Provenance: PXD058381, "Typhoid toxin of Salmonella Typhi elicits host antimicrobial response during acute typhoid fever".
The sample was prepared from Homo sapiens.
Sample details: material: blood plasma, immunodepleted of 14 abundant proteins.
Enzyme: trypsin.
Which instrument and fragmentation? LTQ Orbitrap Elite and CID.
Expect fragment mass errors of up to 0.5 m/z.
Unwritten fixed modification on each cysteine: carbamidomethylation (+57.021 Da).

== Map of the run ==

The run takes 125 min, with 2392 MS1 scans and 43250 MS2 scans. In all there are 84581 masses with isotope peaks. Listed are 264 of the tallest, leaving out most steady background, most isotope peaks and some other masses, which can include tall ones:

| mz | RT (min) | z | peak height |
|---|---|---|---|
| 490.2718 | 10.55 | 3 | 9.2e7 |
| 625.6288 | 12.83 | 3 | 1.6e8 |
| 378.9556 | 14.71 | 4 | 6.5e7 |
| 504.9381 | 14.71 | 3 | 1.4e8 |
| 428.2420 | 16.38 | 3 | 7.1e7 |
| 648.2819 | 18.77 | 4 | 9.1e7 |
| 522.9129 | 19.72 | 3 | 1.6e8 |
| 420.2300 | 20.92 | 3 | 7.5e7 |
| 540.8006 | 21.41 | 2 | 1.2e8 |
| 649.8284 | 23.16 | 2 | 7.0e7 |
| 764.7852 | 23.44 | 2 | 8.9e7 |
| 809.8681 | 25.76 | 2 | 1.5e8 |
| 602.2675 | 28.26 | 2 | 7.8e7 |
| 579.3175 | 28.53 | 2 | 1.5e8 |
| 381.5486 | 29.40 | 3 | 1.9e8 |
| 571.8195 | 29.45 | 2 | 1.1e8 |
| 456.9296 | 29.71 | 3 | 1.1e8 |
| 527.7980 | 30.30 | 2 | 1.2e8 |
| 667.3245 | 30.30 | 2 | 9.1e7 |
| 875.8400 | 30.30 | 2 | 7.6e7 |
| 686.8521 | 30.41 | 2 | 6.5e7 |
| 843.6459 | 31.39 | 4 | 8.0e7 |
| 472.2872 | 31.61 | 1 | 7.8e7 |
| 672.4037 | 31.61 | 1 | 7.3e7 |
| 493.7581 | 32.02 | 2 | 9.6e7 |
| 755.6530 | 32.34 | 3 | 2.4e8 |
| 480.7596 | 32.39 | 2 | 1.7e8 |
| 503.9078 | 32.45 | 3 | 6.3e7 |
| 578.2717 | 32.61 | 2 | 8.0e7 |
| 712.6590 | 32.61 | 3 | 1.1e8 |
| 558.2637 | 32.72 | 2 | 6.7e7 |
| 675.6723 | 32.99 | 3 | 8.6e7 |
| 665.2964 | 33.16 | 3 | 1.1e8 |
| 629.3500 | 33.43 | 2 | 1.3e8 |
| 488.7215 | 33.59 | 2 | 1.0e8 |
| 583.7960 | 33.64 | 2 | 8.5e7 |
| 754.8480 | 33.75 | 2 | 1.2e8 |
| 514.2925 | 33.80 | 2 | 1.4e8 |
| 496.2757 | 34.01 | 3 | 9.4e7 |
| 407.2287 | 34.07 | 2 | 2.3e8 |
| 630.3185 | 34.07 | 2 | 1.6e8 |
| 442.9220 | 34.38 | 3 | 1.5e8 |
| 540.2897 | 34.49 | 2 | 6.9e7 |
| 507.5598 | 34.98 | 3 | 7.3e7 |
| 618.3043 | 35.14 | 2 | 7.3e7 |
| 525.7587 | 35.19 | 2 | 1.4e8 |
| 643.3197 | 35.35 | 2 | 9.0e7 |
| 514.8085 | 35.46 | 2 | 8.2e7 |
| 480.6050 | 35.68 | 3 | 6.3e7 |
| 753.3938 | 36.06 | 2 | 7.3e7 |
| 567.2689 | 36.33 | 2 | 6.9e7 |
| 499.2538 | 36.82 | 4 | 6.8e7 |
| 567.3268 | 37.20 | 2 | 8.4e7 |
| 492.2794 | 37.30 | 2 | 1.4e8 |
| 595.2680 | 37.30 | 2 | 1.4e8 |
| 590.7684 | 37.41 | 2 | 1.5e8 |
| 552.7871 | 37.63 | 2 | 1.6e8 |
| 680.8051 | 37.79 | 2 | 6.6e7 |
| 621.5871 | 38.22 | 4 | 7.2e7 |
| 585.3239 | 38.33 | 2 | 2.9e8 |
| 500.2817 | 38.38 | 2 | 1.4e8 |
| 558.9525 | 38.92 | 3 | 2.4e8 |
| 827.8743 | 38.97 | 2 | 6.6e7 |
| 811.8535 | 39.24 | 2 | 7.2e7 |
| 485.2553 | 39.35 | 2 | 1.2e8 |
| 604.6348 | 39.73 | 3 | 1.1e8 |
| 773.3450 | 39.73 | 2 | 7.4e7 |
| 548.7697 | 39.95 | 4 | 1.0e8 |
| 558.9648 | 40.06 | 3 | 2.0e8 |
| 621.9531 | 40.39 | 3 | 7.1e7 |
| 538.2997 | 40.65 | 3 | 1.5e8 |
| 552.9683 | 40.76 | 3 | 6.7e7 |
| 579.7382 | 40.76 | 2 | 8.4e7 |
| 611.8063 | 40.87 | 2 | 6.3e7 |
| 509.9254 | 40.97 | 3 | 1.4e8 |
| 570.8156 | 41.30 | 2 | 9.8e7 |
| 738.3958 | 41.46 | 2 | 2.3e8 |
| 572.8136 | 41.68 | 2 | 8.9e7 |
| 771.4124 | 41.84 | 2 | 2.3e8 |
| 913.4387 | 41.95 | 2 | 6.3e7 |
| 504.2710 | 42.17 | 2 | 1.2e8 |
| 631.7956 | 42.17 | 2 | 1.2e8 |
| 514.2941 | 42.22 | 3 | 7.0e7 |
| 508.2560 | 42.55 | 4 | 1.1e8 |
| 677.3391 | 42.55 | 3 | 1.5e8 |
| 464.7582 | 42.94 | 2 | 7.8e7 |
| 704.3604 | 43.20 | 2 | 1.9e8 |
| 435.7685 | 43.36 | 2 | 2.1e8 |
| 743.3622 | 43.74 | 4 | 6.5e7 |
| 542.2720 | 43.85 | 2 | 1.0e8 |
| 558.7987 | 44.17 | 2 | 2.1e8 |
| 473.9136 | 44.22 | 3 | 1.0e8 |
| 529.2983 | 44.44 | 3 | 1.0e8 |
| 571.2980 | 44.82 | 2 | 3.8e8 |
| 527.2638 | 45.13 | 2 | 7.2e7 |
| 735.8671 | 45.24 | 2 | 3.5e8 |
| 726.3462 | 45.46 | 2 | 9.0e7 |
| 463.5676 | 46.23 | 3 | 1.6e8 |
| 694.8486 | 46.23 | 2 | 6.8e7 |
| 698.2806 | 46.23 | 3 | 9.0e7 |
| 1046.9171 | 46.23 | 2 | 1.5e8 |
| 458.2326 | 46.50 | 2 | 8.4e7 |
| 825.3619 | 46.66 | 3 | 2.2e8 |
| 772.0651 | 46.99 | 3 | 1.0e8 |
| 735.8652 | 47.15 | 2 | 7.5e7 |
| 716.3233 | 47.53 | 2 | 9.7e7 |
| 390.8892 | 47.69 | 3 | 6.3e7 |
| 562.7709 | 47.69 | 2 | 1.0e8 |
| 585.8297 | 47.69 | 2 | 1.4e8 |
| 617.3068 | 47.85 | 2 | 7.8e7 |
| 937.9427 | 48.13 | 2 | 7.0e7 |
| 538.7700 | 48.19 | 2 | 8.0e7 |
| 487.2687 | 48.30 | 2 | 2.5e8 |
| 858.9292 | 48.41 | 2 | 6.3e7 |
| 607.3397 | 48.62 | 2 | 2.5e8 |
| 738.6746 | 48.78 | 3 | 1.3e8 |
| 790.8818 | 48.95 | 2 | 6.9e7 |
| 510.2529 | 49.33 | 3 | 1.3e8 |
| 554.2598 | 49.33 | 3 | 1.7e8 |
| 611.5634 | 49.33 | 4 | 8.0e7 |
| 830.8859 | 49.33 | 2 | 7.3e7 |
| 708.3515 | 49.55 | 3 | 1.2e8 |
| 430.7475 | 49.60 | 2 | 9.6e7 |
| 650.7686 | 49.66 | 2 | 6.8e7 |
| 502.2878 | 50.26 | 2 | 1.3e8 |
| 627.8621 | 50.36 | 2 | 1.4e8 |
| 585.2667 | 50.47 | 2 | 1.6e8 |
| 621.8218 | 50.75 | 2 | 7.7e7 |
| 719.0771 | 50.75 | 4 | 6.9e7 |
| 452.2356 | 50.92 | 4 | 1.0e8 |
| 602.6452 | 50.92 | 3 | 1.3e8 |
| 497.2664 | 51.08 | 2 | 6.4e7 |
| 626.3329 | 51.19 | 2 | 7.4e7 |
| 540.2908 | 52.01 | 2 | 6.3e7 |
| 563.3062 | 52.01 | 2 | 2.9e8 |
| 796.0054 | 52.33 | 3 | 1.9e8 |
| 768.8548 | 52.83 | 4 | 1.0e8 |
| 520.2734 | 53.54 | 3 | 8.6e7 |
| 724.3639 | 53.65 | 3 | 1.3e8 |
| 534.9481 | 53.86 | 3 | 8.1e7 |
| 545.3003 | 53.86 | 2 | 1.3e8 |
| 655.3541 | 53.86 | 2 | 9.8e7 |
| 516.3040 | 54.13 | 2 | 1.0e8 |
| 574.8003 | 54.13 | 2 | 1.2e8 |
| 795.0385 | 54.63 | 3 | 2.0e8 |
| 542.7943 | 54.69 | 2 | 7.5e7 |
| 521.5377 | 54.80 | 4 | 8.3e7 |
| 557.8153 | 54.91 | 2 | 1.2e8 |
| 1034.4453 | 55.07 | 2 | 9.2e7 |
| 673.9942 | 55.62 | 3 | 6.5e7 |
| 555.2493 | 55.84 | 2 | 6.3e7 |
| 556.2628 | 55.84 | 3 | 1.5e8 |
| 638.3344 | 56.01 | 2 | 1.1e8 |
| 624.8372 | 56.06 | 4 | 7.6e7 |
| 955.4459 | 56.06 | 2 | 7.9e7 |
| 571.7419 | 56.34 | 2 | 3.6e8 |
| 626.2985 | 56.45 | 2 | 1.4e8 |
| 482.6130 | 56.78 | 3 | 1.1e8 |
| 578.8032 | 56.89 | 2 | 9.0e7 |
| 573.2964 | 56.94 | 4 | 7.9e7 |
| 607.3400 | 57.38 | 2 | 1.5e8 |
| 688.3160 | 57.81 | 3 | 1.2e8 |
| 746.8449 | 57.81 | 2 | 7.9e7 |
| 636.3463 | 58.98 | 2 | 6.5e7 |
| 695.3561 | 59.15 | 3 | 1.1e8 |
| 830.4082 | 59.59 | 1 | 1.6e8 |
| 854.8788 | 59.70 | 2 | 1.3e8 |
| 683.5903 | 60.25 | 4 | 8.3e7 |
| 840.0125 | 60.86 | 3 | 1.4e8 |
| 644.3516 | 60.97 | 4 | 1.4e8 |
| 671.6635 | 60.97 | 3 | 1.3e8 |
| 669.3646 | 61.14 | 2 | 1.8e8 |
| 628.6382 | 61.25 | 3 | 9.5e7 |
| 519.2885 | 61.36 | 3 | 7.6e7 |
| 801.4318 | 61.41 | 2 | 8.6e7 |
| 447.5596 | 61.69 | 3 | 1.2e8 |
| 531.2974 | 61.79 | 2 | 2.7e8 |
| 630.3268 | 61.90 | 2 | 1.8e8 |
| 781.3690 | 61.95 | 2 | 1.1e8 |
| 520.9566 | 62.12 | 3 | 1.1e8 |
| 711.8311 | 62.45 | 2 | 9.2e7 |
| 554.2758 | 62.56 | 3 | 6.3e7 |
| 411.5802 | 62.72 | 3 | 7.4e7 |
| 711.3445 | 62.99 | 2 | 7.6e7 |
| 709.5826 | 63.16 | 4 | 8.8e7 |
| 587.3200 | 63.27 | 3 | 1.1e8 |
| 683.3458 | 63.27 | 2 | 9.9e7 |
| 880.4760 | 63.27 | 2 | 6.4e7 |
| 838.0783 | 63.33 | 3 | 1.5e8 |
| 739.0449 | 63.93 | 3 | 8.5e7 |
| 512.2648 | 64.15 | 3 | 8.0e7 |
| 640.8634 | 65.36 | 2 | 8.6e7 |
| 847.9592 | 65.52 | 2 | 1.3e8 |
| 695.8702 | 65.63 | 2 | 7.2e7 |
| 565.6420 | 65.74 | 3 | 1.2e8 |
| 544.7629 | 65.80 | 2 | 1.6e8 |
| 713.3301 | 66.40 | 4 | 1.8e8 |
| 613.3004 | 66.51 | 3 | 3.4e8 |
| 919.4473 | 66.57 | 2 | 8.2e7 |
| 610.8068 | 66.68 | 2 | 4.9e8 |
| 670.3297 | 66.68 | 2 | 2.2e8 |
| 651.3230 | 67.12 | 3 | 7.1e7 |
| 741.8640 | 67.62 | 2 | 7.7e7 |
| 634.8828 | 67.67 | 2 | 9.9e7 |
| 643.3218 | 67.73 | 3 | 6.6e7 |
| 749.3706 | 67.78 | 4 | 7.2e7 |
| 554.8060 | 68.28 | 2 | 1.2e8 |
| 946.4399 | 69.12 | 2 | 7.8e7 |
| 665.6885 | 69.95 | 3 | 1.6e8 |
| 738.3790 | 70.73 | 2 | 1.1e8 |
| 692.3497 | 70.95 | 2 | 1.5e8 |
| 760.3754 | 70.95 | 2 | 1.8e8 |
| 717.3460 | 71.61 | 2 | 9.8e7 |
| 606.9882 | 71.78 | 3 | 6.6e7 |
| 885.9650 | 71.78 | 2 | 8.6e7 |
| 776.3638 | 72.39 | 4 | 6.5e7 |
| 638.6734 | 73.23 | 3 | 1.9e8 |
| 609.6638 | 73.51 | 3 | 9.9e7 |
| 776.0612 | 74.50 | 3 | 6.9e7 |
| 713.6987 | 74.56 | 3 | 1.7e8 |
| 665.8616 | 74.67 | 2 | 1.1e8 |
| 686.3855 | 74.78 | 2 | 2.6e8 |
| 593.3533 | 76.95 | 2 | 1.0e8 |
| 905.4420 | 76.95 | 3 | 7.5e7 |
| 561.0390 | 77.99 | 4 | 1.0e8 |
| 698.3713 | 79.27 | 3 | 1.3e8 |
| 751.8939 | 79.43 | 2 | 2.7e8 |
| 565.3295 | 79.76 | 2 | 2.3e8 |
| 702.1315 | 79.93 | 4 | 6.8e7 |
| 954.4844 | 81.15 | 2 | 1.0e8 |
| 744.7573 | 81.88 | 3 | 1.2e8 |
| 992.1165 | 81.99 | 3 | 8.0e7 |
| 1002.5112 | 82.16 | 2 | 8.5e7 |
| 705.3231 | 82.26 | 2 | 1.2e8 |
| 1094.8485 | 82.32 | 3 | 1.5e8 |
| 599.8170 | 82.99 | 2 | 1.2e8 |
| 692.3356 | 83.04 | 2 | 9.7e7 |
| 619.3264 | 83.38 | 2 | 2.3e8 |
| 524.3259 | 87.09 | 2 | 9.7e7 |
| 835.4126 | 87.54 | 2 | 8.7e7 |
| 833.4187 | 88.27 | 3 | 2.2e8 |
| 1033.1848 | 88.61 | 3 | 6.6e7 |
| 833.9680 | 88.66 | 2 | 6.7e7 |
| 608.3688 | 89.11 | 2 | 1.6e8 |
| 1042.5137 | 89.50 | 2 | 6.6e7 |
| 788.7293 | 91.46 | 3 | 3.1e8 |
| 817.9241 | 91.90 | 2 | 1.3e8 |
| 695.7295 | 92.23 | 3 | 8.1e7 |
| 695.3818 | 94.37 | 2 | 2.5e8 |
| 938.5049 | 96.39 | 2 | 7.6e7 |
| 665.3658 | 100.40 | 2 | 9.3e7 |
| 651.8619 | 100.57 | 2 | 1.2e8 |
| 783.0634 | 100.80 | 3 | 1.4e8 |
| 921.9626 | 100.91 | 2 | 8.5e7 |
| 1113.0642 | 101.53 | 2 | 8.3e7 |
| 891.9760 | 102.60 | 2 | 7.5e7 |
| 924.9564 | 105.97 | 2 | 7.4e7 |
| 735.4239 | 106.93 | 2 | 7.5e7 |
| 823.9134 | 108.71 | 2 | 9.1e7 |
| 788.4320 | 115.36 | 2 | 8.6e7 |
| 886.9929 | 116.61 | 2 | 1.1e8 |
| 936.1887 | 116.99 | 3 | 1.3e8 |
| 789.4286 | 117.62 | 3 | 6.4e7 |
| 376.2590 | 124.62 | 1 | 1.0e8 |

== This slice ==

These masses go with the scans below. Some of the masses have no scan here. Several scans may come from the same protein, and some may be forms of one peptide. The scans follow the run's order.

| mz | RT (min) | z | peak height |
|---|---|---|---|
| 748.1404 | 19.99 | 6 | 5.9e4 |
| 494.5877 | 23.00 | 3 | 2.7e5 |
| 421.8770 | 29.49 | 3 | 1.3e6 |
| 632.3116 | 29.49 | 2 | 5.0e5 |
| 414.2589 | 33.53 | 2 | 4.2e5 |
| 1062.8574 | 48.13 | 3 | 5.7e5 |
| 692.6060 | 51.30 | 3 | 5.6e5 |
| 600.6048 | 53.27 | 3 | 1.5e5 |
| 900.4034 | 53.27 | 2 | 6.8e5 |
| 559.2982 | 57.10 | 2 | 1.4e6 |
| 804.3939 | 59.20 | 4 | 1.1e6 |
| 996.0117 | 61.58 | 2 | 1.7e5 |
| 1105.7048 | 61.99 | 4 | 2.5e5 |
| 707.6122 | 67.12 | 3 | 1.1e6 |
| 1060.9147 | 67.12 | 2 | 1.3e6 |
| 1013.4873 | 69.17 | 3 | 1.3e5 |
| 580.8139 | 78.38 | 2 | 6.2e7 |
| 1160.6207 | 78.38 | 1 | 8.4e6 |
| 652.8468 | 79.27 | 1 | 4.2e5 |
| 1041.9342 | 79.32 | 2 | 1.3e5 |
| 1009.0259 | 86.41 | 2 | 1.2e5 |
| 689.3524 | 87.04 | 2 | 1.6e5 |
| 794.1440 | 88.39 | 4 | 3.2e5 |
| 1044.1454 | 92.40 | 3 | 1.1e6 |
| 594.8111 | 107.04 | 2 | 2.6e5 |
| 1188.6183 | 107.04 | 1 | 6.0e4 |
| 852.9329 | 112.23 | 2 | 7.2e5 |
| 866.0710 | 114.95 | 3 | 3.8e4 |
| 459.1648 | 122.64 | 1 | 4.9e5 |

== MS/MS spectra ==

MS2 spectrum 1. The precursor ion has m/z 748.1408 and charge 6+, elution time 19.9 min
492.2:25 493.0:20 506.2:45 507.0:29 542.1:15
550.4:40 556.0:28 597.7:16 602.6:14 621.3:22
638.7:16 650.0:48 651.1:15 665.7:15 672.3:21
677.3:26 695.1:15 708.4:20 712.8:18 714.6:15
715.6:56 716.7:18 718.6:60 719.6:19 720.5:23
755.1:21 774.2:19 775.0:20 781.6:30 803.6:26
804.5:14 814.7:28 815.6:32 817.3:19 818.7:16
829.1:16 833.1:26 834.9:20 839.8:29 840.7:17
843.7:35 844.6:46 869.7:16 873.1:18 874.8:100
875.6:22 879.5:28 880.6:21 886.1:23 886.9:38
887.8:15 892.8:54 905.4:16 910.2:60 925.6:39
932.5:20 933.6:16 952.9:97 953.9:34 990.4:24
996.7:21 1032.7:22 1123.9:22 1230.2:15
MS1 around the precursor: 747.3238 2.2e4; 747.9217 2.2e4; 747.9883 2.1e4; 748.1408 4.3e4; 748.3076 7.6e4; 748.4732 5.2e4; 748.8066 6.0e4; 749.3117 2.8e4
Marked peaks:
y5: 550.4
y6: 621.3
y20+++: 781.6
b7: 817.3
b9++: 506.2
b10++: 556.0
b15++: 843.7
Match: RCECGPGGHVTCQEGAACGPHEECRLEDGVQACHATGCGR picked at isotope +1 - possible, 55% / RCECGPGGHVTCQEGAACGPHEECRLEDGVQ[Deamidated]ACHATGCGR - unlikely, 10% / RCECGPGGHVTCQ[Deamidated]EGAACGPHEECRLEDGVQACHATGCGR - unlikely, 5%
Protein: IgGFc-binding protein (FCGBP, Q9Y6R7), if the peptide is right

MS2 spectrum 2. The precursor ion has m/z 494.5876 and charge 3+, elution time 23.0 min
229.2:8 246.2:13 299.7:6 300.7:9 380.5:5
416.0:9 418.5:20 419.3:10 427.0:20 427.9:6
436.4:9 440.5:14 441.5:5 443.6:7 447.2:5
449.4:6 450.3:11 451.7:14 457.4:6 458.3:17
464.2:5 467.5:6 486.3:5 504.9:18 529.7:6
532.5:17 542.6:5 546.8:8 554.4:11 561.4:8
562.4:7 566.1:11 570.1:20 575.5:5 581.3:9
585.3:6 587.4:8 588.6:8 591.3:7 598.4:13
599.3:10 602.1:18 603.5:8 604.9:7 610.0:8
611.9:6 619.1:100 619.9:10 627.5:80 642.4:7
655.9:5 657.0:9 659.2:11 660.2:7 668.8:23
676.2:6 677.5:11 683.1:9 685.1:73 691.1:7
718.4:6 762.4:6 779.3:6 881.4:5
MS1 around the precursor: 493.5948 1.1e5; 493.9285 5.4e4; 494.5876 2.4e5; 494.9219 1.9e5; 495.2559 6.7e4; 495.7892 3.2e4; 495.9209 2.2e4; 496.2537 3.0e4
Marked peaks:
y2: 246.2
y5: 602.1
y9++: 570.1
y10++: 627.5
y11++: 685.1
b8++: 504.9
b9++: 554.4
b10++: 619.1
y5-NH3: 585.3
y8-H2O++: 532.5
b10-H2O++: 610.0
b2 or y2-NH3: 229.2
Match: LDDGRWHQVEVK - confident, 99%
Protein: Sex hormone-binding globulin (SHBG, P04278)

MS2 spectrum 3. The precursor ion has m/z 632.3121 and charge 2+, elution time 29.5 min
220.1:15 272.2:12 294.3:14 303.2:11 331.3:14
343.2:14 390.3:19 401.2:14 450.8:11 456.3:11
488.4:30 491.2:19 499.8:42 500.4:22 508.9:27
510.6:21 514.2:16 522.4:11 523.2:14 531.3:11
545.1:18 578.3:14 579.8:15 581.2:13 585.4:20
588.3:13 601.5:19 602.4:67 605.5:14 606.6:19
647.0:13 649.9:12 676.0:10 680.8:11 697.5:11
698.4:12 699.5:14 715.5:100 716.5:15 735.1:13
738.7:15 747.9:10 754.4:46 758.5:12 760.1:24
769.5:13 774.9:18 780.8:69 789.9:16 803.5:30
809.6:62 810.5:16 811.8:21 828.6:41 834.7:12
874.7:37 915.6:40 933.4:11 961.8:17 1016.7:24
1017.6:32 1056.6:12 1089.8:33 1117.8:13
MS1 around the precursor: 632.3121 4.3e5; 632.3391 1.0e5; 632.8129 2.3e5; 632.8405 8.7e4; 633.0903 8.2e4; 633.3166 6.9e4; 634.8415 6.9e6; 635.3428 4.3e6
Marked peaks:
y2: 294.3
y4: 488.4
y5: 602.4
y6: 715.5
y7: 828.6
y8: 915.6
y9: 1016.7
y9++: 508.9
y5-NH3: 585.4
b5-H2O: 531.3
b7-H2O: 758.5
a2: 220.1
y6 M+1: 716.5
Match: CSTSLLNGHFK - confident, 99%
Protein: Inter-alpha-trypsin inhibitor heavy chain H1 (ITIH1, P19827)

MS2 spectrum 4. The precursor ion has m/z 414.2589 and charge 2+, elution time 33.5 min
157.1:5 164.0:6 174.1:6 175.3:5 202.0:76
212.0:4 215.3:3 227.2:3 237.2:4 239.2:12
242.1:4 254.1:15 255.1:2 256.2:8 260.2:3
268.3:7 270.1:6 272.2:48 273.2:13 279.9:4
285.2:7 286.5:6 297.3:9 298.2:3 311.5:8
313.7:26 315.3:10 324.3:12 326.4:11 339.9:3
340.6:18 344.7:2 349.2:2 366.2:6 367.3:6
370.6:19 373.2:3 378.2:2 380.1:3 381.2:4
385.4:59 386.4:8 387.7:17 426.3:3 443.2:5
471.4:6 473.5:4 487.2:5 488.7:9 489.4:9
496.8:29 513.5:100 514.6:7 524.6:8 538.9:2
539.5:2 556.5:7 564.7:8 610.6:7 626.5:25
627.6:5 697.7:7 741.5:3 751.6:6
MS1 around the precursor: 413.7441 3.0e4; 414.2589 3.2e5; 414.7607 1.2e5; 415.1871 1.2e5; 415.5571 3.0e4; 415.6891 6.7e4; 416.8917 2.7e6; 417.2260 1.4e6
Marked peaks:
y2: 272.2
y3: 385.4
y4: 513.5
b3: 315.3
b4: 443.2
b5: 556.5
y2-H2O: 254.1
y3-H2O: 367.3
b3-H2O: 297.3
b4-NH3: 426.3
y3 M+1: 386.4
y4 M+1: 514.6
Match: SLNKLPR - probable, 90% / SNLKLPR - unlikely, 10%
These differ by one swap of neighbours.
Protein: DNA repair protein RAD52 homolog (RAD52, P43351)

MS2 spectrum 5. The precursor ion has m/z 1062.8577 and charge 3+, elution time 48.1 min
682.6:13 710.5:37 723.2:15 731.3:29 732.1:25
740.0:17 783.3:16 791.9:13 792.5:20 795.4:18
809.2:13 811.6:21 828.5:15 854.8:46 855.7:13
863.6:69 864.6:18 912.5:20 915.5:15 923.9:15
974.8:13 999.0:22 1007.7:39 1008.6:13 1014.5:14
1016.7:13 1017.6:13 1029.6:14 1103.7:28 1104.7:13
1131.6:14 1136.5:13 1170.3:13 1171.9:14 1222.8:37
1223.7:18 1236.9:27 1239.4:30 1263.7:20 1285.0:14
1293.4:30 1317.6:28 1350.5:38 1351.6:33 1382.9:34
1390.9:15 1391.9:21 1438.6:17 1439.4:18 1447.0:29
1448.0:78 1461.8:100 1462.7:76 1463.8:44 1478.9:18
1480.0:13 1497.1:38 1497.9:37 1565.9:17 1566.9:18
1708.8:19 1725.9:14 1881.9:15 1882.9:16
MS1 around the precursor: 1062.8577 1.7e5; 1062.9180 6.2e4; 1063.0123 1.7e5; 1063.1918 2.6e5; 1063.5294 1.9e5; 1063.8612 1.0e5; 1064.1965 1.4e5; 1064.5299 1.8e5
Against scan 3, this peptide measures about 1922.94 Da heavier. Shared peaks include scan 3's y7, y8 and y9.
Marked peaks:
y7: 828.5
y8: 915.5
y9: 1016.7
y10: 1103.7
y11: 1263.7
y13: 1461.8
y14++: 811.6
y15: 1708.8
y22++: 1239.4
y24++: 1390.9
y26++: 1497.1
b6: 710.5
b9: 1007.7
b11: 1222.8
b13: 1478.9
b13++: 740.0
b14: 1565.9
b15: 1725.9
b15++: 863.6
b20++: 1136.5
b22++: 1236.9
b23++: 1293.4
b24++: 1350.5
b27+++: 1014.5
y15++ or b15-H2O++: 854.8
b9 M+1: 1008.6
y10 M+1: 1104.7
b11 M+1: 1223.7
y13 M+1: 1462.7
b13 M+1: 1480.0
b14 M+1: 1566.9
Match: GHVLFRPTVSQQQSCPTCSTSLLNGHFK - confident, 99%
Protein: Inter-alpha-trypsin inhibitor heavy chain H1 (ITIH1, P19827)

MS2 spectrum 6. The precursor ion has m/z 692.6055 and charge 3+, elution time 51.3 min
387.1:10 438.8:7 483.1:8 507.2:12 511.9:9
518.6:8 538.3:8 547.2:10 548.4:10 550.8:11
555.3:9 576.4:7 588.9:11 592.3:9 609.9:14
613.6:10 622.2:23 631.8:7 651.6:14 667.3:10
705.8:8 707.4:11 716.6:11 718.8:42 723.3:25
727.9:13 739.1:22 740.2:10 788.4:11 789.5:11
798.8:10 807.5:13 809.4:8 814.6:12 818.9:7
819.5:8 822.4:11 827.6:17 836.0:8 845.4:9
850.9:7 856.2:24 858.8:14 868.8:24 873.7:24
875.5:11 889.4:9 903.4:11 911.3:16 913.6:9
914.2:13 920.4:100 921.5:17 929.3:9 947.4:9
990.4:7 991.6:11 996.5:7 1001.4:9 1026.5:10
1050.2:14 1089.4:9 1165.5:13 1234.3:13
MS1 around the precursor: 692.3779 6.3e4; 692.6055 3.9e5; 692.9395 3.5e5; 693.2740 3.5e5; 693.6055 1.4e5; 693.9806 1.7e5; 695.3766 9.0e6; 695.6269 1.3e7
Marked peaks:
y5: 622.2
y6: 723.3
y8: 911.3
y9: 1026.5
y14++: 845.4
b4: 387.1
b5: 547.2
b7: 822.4
b10: 1165.5
b13++: 727.9
b13-H2O++: 718.8
Match: SLGECCDVEDSTTCFN[Ammonia-loss]AK - likely, 70%
Protein: Vitamin D-binding protein (GC, P02774), if the peptide is right

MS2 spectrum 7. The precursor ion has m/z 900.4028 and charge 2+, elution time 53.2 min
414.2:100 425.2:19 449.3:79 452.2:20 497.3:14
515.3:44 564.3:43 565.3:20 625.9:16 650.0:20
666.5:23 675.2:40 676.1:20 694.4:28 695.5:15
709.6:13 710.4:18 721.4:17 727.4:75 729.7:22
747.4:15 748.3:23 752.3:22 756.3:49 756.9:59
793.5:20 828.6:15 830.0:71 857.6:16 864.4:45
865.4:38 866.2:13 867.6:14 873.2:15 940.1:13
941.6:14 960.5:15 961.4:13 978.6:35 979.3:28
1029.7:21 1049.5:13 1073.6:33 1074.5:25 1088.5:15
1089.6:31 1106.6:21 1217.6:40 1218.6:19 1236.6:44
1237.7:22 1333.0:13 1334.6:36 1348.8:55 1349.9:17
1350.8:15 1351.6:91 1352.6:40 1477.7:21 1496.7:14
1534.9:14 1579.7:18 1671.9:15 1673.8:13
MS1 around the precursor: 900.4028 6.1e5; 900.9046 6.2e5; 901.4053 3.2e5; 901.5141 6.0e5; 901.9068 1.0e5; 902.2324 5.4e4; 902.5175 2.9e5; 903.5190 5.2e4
Marked peaks:
y5: 449.3
y6: 564.3
y7: 727.4
y8: 864.4
y9: 978.6
y10: 1106.6
y12: 1348.8
y12++: 675.2
y13++: 756.3
y14++: 830.0
b3: 452.2
b5: 694.4
b8: 1073.6
b9: 1236.6
b10: 1351.6
y9-H2O: 960.5
y11-NH3: 1217.6
y13-H2O++: 747.4
b10-NH3: 1334.6
b12-H2O: 1477.7
b13-NH3: 1579.7
y6 M+1: 565.3
b5 M+1: 695.5
b8 M+1: 1074.5
b9 M+1: 1237.7
y12 M+1: 1349.9
b10 M+1: 1352.6
Match: [Formyl]-IFYNQQNHYDGSTGK - probable, 90%
Protein: Adiponectin (ADIPOQ, Q15848)

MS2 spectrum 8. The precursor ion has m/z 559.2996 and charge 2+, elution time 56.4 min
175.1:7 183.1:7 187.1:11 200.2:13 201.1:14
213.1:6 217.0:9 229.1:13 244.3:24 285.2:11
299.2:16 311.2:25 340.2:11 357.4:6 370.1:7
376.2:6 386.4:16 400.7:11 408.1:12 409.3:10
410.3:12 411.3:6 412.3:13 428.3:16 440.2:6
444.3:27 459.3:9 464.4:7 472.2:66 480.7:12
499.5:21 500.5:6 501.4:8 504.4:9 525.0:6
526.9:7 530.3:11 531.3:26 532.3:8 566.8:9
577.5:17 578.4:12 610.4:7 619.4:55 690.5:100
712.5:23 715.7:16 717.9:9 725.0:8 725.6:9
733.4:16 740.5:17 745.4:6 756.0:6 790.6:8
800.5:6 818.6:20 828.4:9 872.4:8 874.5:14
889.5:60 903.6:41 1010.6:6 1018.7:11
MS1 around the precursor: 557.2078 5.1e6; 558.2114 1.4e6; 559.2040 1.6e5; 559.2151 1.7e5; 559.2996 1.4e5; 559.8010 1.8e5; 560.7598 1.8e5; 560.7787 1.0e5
Marked peaks:
y2: 244.3
y3: 357.4
y4: 504.4
y5: 619.4
y6: 690.5
y7: 818.6
y8: 889.5
b2: 229.1
b4: 428.3
b5: 499.5
b8: 874.5
y7-H2O: 800.5
b4-H2O: 410.3
a2: 201.1
b5 M+1: 500.5
Match: LDAQAS[Formyl]FLPK - likely, 80%
Protein: Inter-alpha-trypsin inhibitor heavy chain H1 (ITIH1, P19827), if the peptide is right

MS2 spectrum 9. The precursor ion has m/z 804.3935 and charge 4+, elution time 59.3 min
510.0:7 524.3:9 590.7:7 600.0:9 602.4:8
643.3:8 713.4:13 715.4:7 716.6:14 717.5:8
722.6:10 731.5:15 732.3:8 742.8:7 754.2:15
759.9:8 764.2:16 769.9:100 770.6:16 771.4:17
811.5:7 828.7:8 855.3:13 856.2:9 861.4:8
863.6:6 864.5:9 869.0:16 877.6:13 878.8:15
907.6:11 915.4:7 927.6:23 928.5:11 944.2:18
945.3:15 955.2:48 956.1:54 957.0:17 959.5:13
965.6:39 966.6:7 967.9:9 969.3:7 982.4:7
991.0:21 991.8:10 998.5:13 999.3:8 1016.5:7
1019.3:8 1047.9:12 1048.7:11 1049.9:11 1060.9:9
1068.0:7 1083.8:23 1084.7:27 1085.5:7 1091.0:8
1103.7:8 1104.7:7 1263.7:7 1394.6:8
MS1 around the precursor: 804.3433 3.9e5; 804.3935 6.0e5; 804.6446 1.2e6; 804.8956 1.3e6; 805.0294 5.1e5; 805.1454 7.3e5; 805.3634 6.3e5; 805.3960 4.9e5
Marked peaks:
y5: 602.4
y6: 715.4
y8: 915.4
y9: 1016.5
y10: 1103.7
y11: 1263.7
y18++: 1060.9
y20+++: 769.9
b15++: 877.6
y9-H2O: 998.5
b19-H2O++: 1091.0
y9-H2O M+1: 999.3
Match: GHVLFRPTVSQQQS[Formyl]CPTCSTSLLNGHFK - unlikely, 25% / [Formyl]-GHVLFRPTVSQQQSCPTCSTSLLNGHFK - unlikely, 15% / GHVLFRPTVS[Formyl]QQQSCPTCSTSLLNGHFK - unlikely, 10%
The fragments leave the site open.
Protein: Inter-alpha-trypsin inhibitor heavy chain H1 (ITIH1, P19827), if the peptide is right

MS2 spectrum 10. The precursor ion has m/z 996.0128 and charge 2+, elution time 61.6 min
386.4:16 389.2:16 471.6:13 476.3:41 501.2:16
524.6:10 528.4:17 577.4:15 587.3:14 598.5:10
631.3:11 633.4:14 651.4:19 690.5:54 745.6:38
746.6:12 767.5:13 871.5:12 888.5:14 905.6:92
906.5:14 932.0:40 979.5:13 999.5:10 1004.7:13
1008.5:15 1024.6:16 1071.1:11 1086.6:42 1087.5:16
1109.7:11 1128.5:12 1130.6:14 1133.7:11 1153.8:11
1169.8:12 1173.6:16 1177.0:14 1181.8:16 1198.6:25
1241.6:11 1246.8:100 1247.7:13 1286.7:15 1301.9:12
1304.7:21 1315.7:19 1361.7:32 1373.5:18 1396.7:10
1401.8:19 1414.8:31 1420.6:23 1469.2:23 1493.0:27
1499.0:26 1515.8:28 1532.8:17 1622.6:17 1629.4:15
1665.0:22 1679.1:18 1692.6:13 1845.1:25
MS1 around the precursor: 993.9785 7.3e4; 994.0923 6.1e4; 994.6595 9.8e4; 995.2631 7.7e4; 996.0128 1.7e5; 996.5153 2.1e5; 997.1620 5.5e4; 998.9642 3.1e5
Marked peaks:
y3: 389.2
y4: 476.3
y5: 577.4
y6: 690.5
y8: 905.6
y9: 1004.7
y11: 1246.8
y12: 1361.7
y13: 1493.0
y15: 1679.1
y17++: 932.0
b7: 745.6
b10: 1086.6
b11: 1173.6
b12: 1301.9
b13: 1414.8
b14: 1515.8
b17: 1845.1
y8-NH3: 888.5
b13-H2O: 1396.7
b7 M+1: 746.6
y8 M+1: 906.5
b10 M+1: 1087.5
y11 M+1: 1247.7
Match: KAIGEMDNQVSQLTSELK - confident, 99%
Protein: Collectin-11 (COLEC11, Q9BWP8)

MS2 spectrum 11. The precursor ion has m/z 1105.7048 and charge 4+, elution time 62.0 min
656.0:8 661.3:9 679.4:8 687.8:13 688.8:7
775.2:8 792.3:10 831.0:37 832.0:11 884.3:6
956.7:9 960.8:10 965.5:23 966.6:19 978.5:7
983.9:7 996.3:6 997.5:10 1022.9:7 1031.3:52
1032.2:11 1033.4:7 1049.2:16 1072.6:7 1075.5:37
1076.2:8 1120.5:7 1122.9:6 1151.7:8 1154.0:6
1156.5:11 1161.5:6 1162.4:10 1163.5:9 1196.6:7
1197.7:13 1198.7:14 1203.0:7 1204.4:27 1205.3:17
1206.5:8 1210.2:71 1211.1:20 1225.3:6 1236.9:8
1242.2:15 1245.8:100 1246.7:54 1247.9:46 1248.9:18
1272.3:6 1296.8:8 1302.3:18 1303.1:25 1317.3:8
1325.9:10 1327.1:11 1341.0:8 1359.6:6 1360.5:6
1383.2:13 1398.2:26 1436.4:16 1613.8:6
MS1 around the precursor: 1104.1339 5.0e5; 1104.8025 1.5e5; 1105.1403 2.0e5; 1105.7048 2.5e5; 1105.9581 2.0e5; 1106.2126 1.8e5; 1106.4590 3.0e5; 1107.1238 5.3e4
Marked peaks:
y8: 978.5
y18++: 1031.3
y20++: 1161.5
y22++: 1245.8
y22+++: 831.0
y23++: 1325.9
y23+++: 884.3
y31+++: 1210.2
y33+++: 1302.3
b6: 679.4
b7: 792.3
b10: 1196.6
b16++: 965.5
y19-H2O++: 1072.6
b6-H2O: 661.3
b19-H2O++: 1120.5
y28+++ or y9-H2O: 1075.5
b22-H2O++ or y32+++: 1247.9
Match: LDDGDYLCEDGCQNNCPACTPGQAQHYEGDRLCGMLTK picked at isotope +1 - likely, 70% / LDDGDYLCEDGCQNNCPACTPGQ[Deamidated]AQHYEGDRLCGMLTK - unlikely, 5% / LDDGDYLCEDGCQNNCPACTPGQAQ[Deamidated]HYEGDRLCGMLTK - unlikely, 5%
Protein: IgGFc-binding protein (FCGBP, Q9Y6R7)

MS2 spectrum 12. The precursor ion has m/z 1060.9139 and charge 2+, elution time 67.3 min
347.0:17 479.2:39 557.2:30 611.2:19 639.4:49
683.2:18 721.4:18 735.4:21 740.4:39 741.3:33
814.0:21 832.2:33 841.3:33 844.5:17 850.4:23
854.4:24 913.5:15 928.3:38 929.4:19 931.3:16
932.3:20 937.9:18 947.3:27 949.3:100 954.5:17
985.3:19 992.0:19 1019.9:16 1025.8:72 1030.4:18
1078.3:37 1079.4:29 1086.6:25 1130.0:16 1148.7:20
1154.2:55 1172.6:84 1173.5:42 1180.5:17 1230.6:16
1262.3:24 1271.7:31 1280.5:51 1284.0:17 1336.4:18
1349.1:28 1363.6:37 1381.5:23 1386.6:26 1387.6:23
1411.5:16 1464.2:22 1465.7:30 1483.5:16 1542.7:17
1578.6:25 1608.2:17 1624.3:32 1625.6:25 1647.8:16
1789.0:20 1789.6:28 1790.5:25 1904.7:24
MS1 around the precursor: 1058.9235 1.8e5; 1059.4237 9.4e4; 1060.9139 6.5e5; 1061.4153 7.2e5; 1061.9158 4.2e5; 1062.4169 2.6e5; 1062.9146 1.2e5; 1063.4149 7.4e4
Marked peaks:
y4: 479.2
y5: 639.4
y6: 740.4
y7: 841.3
y8: 928.3
y10: 1172.6
y11: 1271.7
y12: 1386.6
b6: 735.4
b7: 850.4
b8: 949.3
b9: 1078.3
b11: 1280.5
b12: 1381.5
b15: 1789.6
b5-H2O: 557.2
b7-H2O: 832.2
b8-H2O: 931.3
b11-H2O: 1262.3
b12-H2O: 1363.6
y8 M+1: 929.4
b9 M+1: 1079.4
y10 M+1: 1173.5
y12 M+1: 1387.6
b15 M+1: 1790.5
Match: [Formyl]-SLGECCDVEDSTTCFNAK - probable, 85% / S[Formyl]LGECCDVEDSTTCFNAK - unlikely, 5%
The fragments leave the site open.
Protein: Vitamin D-binding protein (GC, P02774)

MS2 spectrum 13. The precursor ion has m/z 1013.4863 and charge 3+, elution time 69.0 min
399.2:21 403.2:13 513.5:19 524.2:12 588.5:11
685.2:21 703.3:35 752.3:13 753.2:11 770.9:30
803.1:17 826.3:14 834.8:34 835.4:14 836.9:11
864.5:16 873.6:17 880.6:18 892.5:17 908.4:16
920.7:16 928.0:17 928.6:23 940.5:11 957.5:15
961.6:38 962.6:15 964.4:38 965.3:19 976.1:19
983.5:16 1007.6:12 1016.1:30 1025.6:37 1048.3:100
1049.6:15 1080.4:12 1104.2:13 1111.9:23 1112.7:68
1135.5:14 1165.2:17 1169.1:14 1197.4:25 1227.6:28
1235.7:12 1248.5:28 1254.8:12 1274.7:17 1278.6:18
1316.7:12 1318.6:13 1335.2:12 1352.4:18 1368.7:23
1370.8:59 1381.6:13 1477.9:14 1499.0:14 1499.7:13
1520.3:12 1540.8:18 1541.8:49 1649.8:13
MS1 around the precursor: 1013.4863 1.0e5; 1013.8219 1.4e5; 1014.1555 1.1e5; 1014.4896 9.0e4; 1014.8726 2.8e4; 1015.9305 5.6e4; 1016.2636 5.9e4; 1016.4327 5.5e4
Marked peaks:
y8: 928.6
y9: 1025.6
y10: 1112.7
y11: 1227.6
y14: 1540.8
y14++: 770.9
y15++: 834.8
y16++: 892.5
y19++: 1048.3
y21++: 1169.1
y22++: 1197.4
y23++: 1254.8
b4: 403.2
b7: 703.3
b13: 1370.8
b18++: 964.4
Match: [Formyl]-GMADQDGLKPTIDKPSEDSPPLEM[Oxidation]LGPR - likely, 80%
Protein: Inter-alpha-trypsin inhibitor heavy chain H1 (ITIH1, P19827), if the peptide is right

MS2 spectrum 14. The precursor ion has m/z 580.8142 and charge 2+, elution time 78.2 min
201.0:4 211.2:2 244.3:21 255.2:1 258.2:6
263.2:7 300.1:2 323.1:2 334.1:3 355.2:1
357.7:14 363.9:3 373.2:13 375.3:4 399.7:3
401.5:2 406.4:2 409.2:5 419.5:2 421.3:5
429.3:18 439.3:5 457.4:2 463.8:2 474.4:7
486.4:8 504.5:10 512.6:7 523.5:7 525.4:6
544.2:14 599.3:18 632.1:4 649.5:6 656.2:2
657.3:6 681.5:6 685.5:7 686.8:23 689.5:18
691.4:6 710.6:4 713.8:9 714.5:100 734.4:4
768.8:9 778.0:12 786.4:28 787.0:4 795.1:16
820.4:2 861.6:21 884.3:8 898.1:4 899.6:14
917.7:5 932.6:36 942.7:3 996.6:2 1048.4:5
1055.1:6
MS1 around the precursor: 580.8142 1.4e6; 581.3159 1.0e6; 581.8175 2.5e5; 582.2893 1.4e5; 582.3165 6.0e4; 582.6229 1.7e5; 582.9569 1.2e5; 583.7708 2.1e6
Marked peaks:
y2: 244.3
y4: 486.4
y5: 599.3
y6: 714.5
y7: 861.6
y8: 932.6
b8: 917.7
b2-H2O: 211.2
b4-H2O: 429.3
b5-H2O: 544.2
b7-H2O: 786.4
b8-H2O: 899.6
b9-H2O: 996.6
a4: 419.5
y6++ or y3: 357.7
Match: EVAFDLEIPK - confident, 99%
Protein: Inter-alpha-trypsin inhibitor heavy chain H1 (ITIH1, P19827)

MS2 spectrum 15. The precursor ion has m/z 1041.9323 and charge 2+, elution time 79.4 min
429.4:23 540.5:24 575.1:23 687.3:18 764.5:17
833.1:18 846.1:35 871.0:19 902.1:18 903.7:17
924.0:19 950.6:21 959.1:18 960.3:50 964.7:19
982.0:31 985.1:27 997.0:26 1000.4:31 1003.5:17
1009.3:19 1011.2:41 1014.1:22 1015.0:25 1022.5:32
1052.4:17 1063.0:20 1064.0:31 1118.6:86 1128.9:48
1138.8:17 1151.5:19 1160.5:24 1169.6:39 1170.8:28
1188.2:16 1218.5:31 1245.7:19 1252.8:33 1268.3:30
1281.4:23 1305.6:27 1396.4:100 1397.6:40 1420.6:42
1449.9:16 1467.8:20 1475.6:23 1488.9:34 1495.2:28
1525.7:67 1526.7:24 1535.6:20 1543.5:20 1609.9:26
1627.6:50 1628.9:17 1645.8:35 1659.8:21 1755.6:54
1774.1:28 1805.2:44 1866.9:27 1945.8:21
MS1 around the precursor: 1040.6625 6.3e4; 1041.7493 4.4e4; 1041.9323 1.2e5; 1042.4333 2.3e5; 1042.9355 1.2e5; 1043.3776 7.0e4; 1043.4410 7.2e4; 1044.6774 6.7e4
Marked peaks:
y9: 1118.6
y10: 1281.4
y12: 1467.8
y13: 1627.6
y14++: 871.0
b9: 1052.4
b13: 1543.5
b15-H2O: 1755.6
y5 or b6: 687.3
y11 or b12: 1396.4
Match: [Formyl]-GQELCADYSENTFTEYK - likely, 75%
Protein: Vitamin D-binding protein (GC, P02774), if the peptide is right

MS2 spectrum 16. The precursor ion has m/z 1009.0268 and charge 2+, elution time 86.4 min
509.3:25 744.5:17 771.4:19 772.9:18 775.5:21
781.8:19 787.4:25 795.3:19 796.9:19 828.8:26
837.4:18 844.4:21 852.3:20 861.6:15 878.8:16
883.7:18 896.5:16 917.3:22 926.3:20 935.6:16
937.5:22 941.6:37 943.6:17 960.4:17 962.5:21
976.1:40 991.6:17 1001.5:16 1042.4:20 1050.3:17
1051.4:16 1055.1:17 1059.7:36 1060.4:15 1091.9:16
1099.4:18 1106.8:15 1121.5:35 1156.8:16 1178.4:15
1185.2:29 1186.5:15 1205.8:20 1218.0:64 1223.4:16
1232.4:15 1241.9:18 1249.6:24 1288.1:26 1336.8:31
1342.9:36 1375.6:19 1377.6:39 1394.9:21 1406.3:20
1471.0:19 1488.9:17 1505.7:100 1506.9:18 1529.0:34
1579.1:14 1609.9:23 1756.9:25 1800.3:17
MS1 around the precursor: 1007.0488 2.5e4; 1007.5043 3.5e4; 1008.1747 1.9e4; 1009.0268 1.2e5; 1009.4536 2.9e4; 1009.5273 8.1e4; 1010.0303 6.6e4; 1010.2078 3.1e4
Marked peaks:
y8: 896.5
y9: 1059.7
y11: 1336.8
y13: 1506.9
y15: 1756.9
b7: 795.3
b9: 1121.5
b10: 1249.6
b11: 1377.6
b12: 1505.7
b16++: 943.6
Match: YPSYGLNYYQQKPVALI - confident, 98%
Protein: Kappa-casein (CSN3, P02668, Bos taurus), a common contaminant

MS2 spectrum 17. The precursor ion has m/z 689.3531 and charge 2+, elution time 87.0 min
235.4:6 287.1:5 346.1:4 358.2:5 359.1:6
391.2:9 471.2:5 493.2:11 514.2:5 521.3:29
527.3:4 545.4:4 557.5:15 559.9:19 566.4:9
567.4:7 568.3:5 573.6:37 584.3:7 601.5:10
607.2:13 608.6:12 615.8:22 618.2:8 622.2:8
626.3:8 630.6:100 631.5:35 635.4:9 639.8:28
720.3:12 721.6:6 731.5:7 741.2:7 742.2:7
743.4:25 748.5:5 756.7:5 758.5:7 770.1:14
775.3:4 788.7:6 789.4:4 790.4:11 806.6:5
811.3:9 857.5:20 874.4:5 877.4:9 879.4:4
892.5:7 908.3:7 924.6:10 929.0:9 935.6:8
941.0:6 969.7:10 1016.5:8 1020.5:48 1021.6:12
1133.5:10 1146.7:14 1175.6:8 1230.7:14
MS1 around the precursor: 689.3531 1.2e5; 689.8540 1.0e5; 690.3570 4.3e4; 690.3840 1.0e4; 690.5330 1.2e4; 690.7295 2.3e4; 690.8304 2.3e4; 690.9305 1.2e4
Marked peaks:
y5: 573.6
y6: 630.6
y7: 743.4
y8: 857.5
y9: 1020.5
y10: 1133.5
y11: 1230.7
y11++: 615.8
b3: 358.2
b4: 521.3
b5: 635.4
b6: 748.5
b10: 1146.7
b5-NH3: 618.2
b6-NH3: 731.5
b8-NH3: 935.6
a4: 493.2
a8: 924.6
y6 M+1: 631.5
y9 M+1: 1021.6
Match: FPLYNLGFGHNV - confident, 99%
Protein: Inter-alpha-trypsin inhibitor heavy chain H1 (ITIH1, P19827)

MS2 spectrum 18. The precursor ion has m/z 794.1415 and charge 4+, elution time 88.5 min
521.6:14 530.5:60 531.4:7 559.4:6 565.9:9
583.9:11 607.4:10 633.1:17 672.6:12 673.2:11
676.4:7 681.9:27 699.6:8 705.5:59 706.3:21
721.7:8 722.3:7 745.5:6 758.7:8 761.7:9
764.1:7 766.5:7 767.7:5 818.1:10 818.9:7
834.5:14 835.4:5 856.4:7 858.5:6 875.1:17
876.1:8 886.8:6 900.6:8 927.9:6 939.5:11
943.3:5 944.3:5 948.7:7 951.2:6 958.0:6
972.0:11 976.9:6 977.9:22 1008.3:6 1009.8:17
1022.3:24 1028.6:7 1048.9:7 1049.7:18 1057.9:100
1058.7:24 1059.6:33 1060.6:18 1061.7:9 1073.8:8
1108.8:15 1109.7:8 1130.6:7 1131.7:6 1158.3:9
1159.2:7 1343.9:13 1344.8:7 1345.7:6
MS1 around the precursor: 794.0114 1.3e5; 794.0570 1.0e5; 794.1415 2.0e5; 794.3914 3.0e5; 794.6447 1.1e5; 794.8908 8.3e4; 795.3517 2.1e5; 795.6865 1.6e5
Marked peaks:
y5: 607.4
y7: 834.5
y9: 1059.6
y9++: 530.5
y10: 1130.6
y10++: 565.9
y13+++: 521.6
y19++: 1108.8
y20++: 1158.3
b6: 745.5
b7: 858.5
b9: 1028.6
b15++: 875.1
b15+++: 583.9
b16++: 948.7
b16+++: 633.1
b17++: 1022.3
b17+++: 681.9
b18++: 1057.9
b18+++: 705.5
b26+++: 1009.8
y7 M+1: 835.4
y9 M+1: 1060.6
y10 M+1: 1131.7
Match: DKICDLLVANNHFAHFFAPQNLTNMNK picked at isotope +1 - possible, 50% / DKICDLLVANN[Deamidated]HFAHFFAPQNLTNMNK - unlikely, 15% / DKICDLLVAN[Deamidated]NHFAHFFAPQNLTNMNK - unlikely, 15%
Protein: Inter-alpha-trypsin inhibitor heavy chain H1 (ITIH1, P19827)

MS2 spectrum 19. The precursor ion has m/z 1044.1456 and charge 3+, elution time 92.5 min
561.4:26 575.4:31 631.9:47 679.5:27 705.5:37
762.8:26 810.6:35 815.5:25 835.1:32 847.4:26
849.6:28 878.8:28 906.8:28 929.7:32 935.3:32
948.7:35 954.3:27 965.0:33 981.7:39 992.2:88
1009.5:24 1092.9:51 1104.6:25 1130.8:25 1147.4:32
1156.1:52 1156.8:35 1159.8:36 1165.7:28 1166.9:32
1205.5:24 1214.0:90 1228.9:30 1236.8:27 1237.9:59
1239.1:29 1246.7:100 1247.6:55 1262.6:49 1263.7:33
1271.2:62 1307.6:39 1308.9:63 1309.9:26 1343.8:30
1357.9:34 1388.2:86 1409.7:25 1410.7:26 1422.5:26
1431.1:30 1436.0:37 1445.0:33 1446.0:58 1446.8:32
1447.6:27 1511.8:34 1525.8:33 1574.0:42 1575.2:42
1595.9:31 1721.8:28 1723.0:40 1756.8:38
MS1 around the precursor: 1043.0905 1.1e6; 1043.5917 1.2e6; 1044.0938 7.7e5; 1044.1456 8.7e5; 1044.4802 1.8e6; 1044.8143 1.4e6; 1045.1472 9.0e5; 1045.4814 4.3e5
Marked peaks:
y6: 815.5
y9: 1159.8
y10: 1246.7
y11: 1409.7
y12++: 762.8
y13: 1595.9
y14++: 878.8
y15++: 935.3
y19++: 1156.1
y20++: 1214.0
y21+++: 847.4
y22++: 1343.8
y24++: 1431.1
y24+++: 954.3
y25+++: 992.2
b6: 705.5
b8: 948.7
b11: 1262.6
b11++: 631.9
b15: 1721.8
y10 M+1: 1247.6
b11 M+1: 1263.7
y11 M+1: 1410.7
Match: [Formyl]-ELSSFIDKGQELCADYSENTFTEYKK - possible, 50% / ELSS[Formyl]FIDKGQELCADYSENTFTEYKK - unlikely, 20% / ELS[Formyl]SFIDKGQELCADYSENTFTEYKK - unlikely, 20%
The fragments leave the site open.
Protein: Vitamin D-binding protein (GC, P02774)

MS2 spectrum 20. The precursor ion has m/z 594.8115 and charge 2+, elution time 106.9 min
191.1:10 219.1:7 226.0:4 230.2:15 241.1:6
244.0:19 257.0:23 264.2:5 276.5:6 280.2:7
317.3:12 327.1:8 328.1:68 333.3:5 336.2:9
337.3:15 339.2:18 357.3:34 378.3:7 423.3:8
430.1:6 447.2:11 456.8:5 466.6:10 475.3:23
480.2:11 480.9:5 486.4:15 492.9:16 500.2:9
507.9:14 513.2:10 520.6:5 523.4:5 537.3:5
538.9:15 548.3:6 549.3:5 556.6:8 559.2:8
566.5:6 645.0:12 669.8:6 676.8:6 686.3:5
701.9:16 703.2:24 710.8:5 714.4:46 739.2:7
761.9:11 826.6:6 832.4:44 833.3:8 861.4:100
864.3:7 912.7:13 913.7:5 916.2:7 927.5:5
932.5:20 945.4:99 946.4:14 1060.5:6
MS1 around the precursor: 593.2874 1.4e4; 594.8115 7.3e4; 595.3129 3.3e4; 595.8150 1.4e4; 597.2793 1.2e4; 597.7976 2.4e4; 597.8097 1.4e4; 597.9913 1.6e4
Against scan 14, this peptide measures about 27.99 Da heavier. Recurring here: scan 14's y2, y4, y6, y7 and y8. Moved by the same mass: that scan's b8 to 945.4.
Marked peaks:
y2: 244.0
y3: 357.3
y4: 486.4
y6: 714.4
y7: 861.4
y8: 932.5
b2: 257.0
b3: 328.1
b4: 475.3
b6: 703.2
b7: 832.4
b8: 945.4
y3-H2O: 339.2
b6-NH3: 686.3
b8-H2O: 927.5
a4: 447.2
b7 M+1: 833.3
b8 M+1: 946.4
Match: [Formyl]-EVAFDLEIPK - probable, 90%
Protein: Inter-alpha-trypsin inhibitor heavy chain H1 (ITIH1, P19827)

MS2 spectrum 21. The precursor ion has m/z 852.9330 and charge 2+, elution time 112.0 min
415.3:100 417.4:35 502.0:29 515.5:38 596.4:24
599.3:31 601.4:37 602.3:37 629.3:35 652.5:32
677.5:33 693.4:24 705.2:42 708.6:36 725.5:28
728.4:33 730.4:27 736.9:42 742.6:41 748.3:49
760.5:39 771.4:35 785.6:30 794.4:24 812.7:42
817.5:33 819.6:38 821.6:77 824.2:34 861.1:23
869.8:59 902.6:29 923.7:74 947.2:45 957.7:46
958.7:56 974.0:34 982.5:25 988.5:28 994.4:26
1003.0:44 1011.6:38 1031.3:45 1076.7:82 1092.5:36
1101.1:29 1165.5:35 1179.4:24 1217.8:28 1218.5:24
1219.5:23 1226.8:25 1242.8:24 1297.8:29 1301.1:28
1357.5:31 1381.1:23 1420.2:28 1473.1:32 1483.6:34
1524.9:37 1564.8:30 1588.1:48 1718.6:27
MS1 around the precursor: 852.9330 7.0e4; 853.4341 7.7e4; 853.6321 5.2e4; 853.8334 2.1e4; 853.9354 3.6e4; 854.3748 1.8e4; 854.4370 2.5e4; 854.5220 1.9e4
Marked peaks:
y5: 515.5
y6: 629.3
y7: 742.6
y9: 957.7
y13++: 693.4
y14: 1473.1
y14++: 736.9
b6: 677.5
b7: 748.3
b10: 1076.7
y7-NH3: 725.5
b4-H2O: 415.3
b7-H2O: 730.4
Match: [Formyl]-GFSLDEATNLNGGLLR - unlikely, 35%
Protein: Inter-alpha-trypsin inhibitor heavy chain H1 (ITIH1, P19827), if the peptide is right

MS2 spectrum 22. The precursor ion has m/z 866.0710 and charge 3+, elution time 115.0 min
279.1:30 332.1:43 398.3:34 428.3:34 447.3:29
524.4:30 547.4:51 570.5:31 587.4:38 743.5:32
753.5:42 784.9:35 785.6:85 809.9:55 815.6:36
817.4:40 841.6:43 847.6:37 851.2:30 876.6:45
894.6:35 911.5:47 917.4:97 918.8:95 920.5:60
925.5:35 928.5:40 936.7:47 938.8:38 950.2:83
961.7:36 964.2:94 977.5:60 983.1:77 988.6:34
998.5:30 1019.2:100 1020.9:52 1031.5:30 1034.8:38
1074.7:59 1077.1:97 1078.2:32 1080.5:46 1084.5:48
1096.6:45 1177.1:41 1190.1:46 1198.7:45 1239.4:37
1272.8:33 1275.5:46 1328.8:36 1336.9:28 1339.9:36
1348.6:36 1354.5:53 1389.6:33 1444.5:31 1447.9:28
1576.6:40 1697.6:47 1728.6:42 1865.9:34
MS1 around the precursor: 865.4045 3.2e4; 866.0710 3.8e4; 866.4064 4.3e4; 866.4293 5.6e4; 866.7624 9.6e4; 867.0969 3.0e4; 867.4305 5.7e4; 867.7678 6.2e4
Marked peaks: none
Match: unidentified

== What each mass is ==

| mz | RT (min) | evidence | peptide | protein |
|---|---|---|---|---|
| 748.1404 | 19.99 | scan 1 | RCECGPGGHVTCQEGAACGPHEECRLEDGVQACHATGCGR picked at isotope +1 (uncertain) | FCGBP, if the peptide is right |
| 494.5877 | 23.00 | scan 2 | LDDGRWHQVEVK | SHBG |
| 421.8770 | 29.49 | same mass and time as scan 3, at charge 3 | CSTSLLNGHFK | ITIH1 |
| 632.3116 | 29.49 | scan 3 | CSTSLLNGHFK | ITIH1 |
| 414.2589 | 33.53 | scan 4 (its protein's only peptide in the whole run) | SLNKLPR | RAD52 (rests on one peptide) |
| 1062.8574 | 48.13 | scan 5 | GHVLFRPTVSQQQSCPTCSTSLLNGHFK | ITIH1 |
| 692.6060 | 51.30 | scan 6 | SLGECCDVEDSTTCFN[Ammonia-loss]AK (uncertain) | GC, if the peptide is right |
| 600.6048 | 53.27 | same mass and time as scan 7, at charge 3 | [Formyl]-IFYNQQNHYDGSTGK | ADIPOQ |
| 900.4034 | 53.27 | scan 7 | [Formyl]-IFYNQQNHYDGSTGK | ADIPOQ |
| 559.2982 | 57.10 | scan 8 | LDAQAS[Formyl]FLPK (uncertain) | ITIH1, if the peptide is right |
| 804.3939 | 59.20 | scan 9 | GHVLFRPTVSQQQS[Formyl]CPTCSTSLLNGHFK (only a guess) | ITIH1, if the peptide is right |
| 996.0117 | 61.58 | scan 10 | KAIGEMDNQVSQLTSELK | COLEC11 |
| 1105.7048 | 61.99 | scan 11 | LDDGDYLCEDGCQNNCPACTPGQAQHYEGDRLCGMLTK picked at isotope +1 (modification uncertain) | FCGBP |
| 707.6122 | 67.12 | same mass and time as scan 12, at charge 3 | [Formyl]-SLGECCDVEDSTTCFNAK (site uncertain) | GC |
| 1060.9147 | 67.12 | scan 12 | [Formyl]-SLGECCDVEDSTTCFNAK (site uncertain) | GC |
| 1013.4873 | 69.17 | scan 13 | [Formyl]-GMADQDGLKPTIDKPSEDSPPLEM[Oxidation]LGPR (uncertain) | ITIH1, if the peptide is right |
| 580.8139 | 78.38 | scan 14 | EVAFDLEIPK | ITIH1 |
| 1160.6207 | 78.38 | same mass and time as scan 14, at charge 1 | EVAFDLEIPK | ITIH1 |
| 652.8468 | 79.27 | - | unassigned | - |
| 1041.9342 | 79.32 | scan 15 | [Formyl]-GQELCADYSENTFTEYK (uncertain) | GC, if the peptide is right |
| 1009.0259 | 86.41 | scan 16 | YPSYGLNYYQQKPVALI | CSN3 of Bos taurus, a contaminant |
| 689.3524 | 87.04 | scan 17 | FPLYNLGFGHNV | ITIH1 |
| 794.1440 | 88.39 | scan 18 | DKICDLLVANNHFAHFFAPQNLTNMNK picked at isotope +1 (modification uncertain) | ITIH1 |
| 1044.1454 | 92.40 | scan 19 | [Formyl]-ELSSFIDKGQELCADYSENTFTEYKK (site uncertain) | GC |
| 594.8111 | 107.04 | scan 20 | [Formyl]-EVAFDLEIPK | ITIH1 |
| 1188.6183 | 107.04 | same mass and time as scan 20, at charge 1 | [Formyl]-EVAFDLEIPK | ITIH1 |
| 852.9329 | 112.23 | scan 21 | [Formyl]-GFSLDEATNLNGGLLR (only a guess) | ITIH1, if the peptide is right |
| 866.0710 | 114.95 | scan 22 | unassigned | - |
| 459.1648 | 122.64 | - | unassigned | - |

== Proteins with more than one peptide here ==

- Scans 3, 5, 14, 17, 18 and 20: 5 peptides of Inter-alpha-trypsin inhibitor heavy chain H1 (ITIH1, P19827). These scans cover residues 84-93, 230-257, 265-291 and 428-439 of its 911 residues. Scans 8, 9, 13 and 21 may belong here too.
- Scans 12 and 19: 2 peptides of Vitamin D-binding protein (GC, P02774). These scans cover residues 371-388 and 395-420 of its 474 residues. Scans 6 and 15 may belong here too.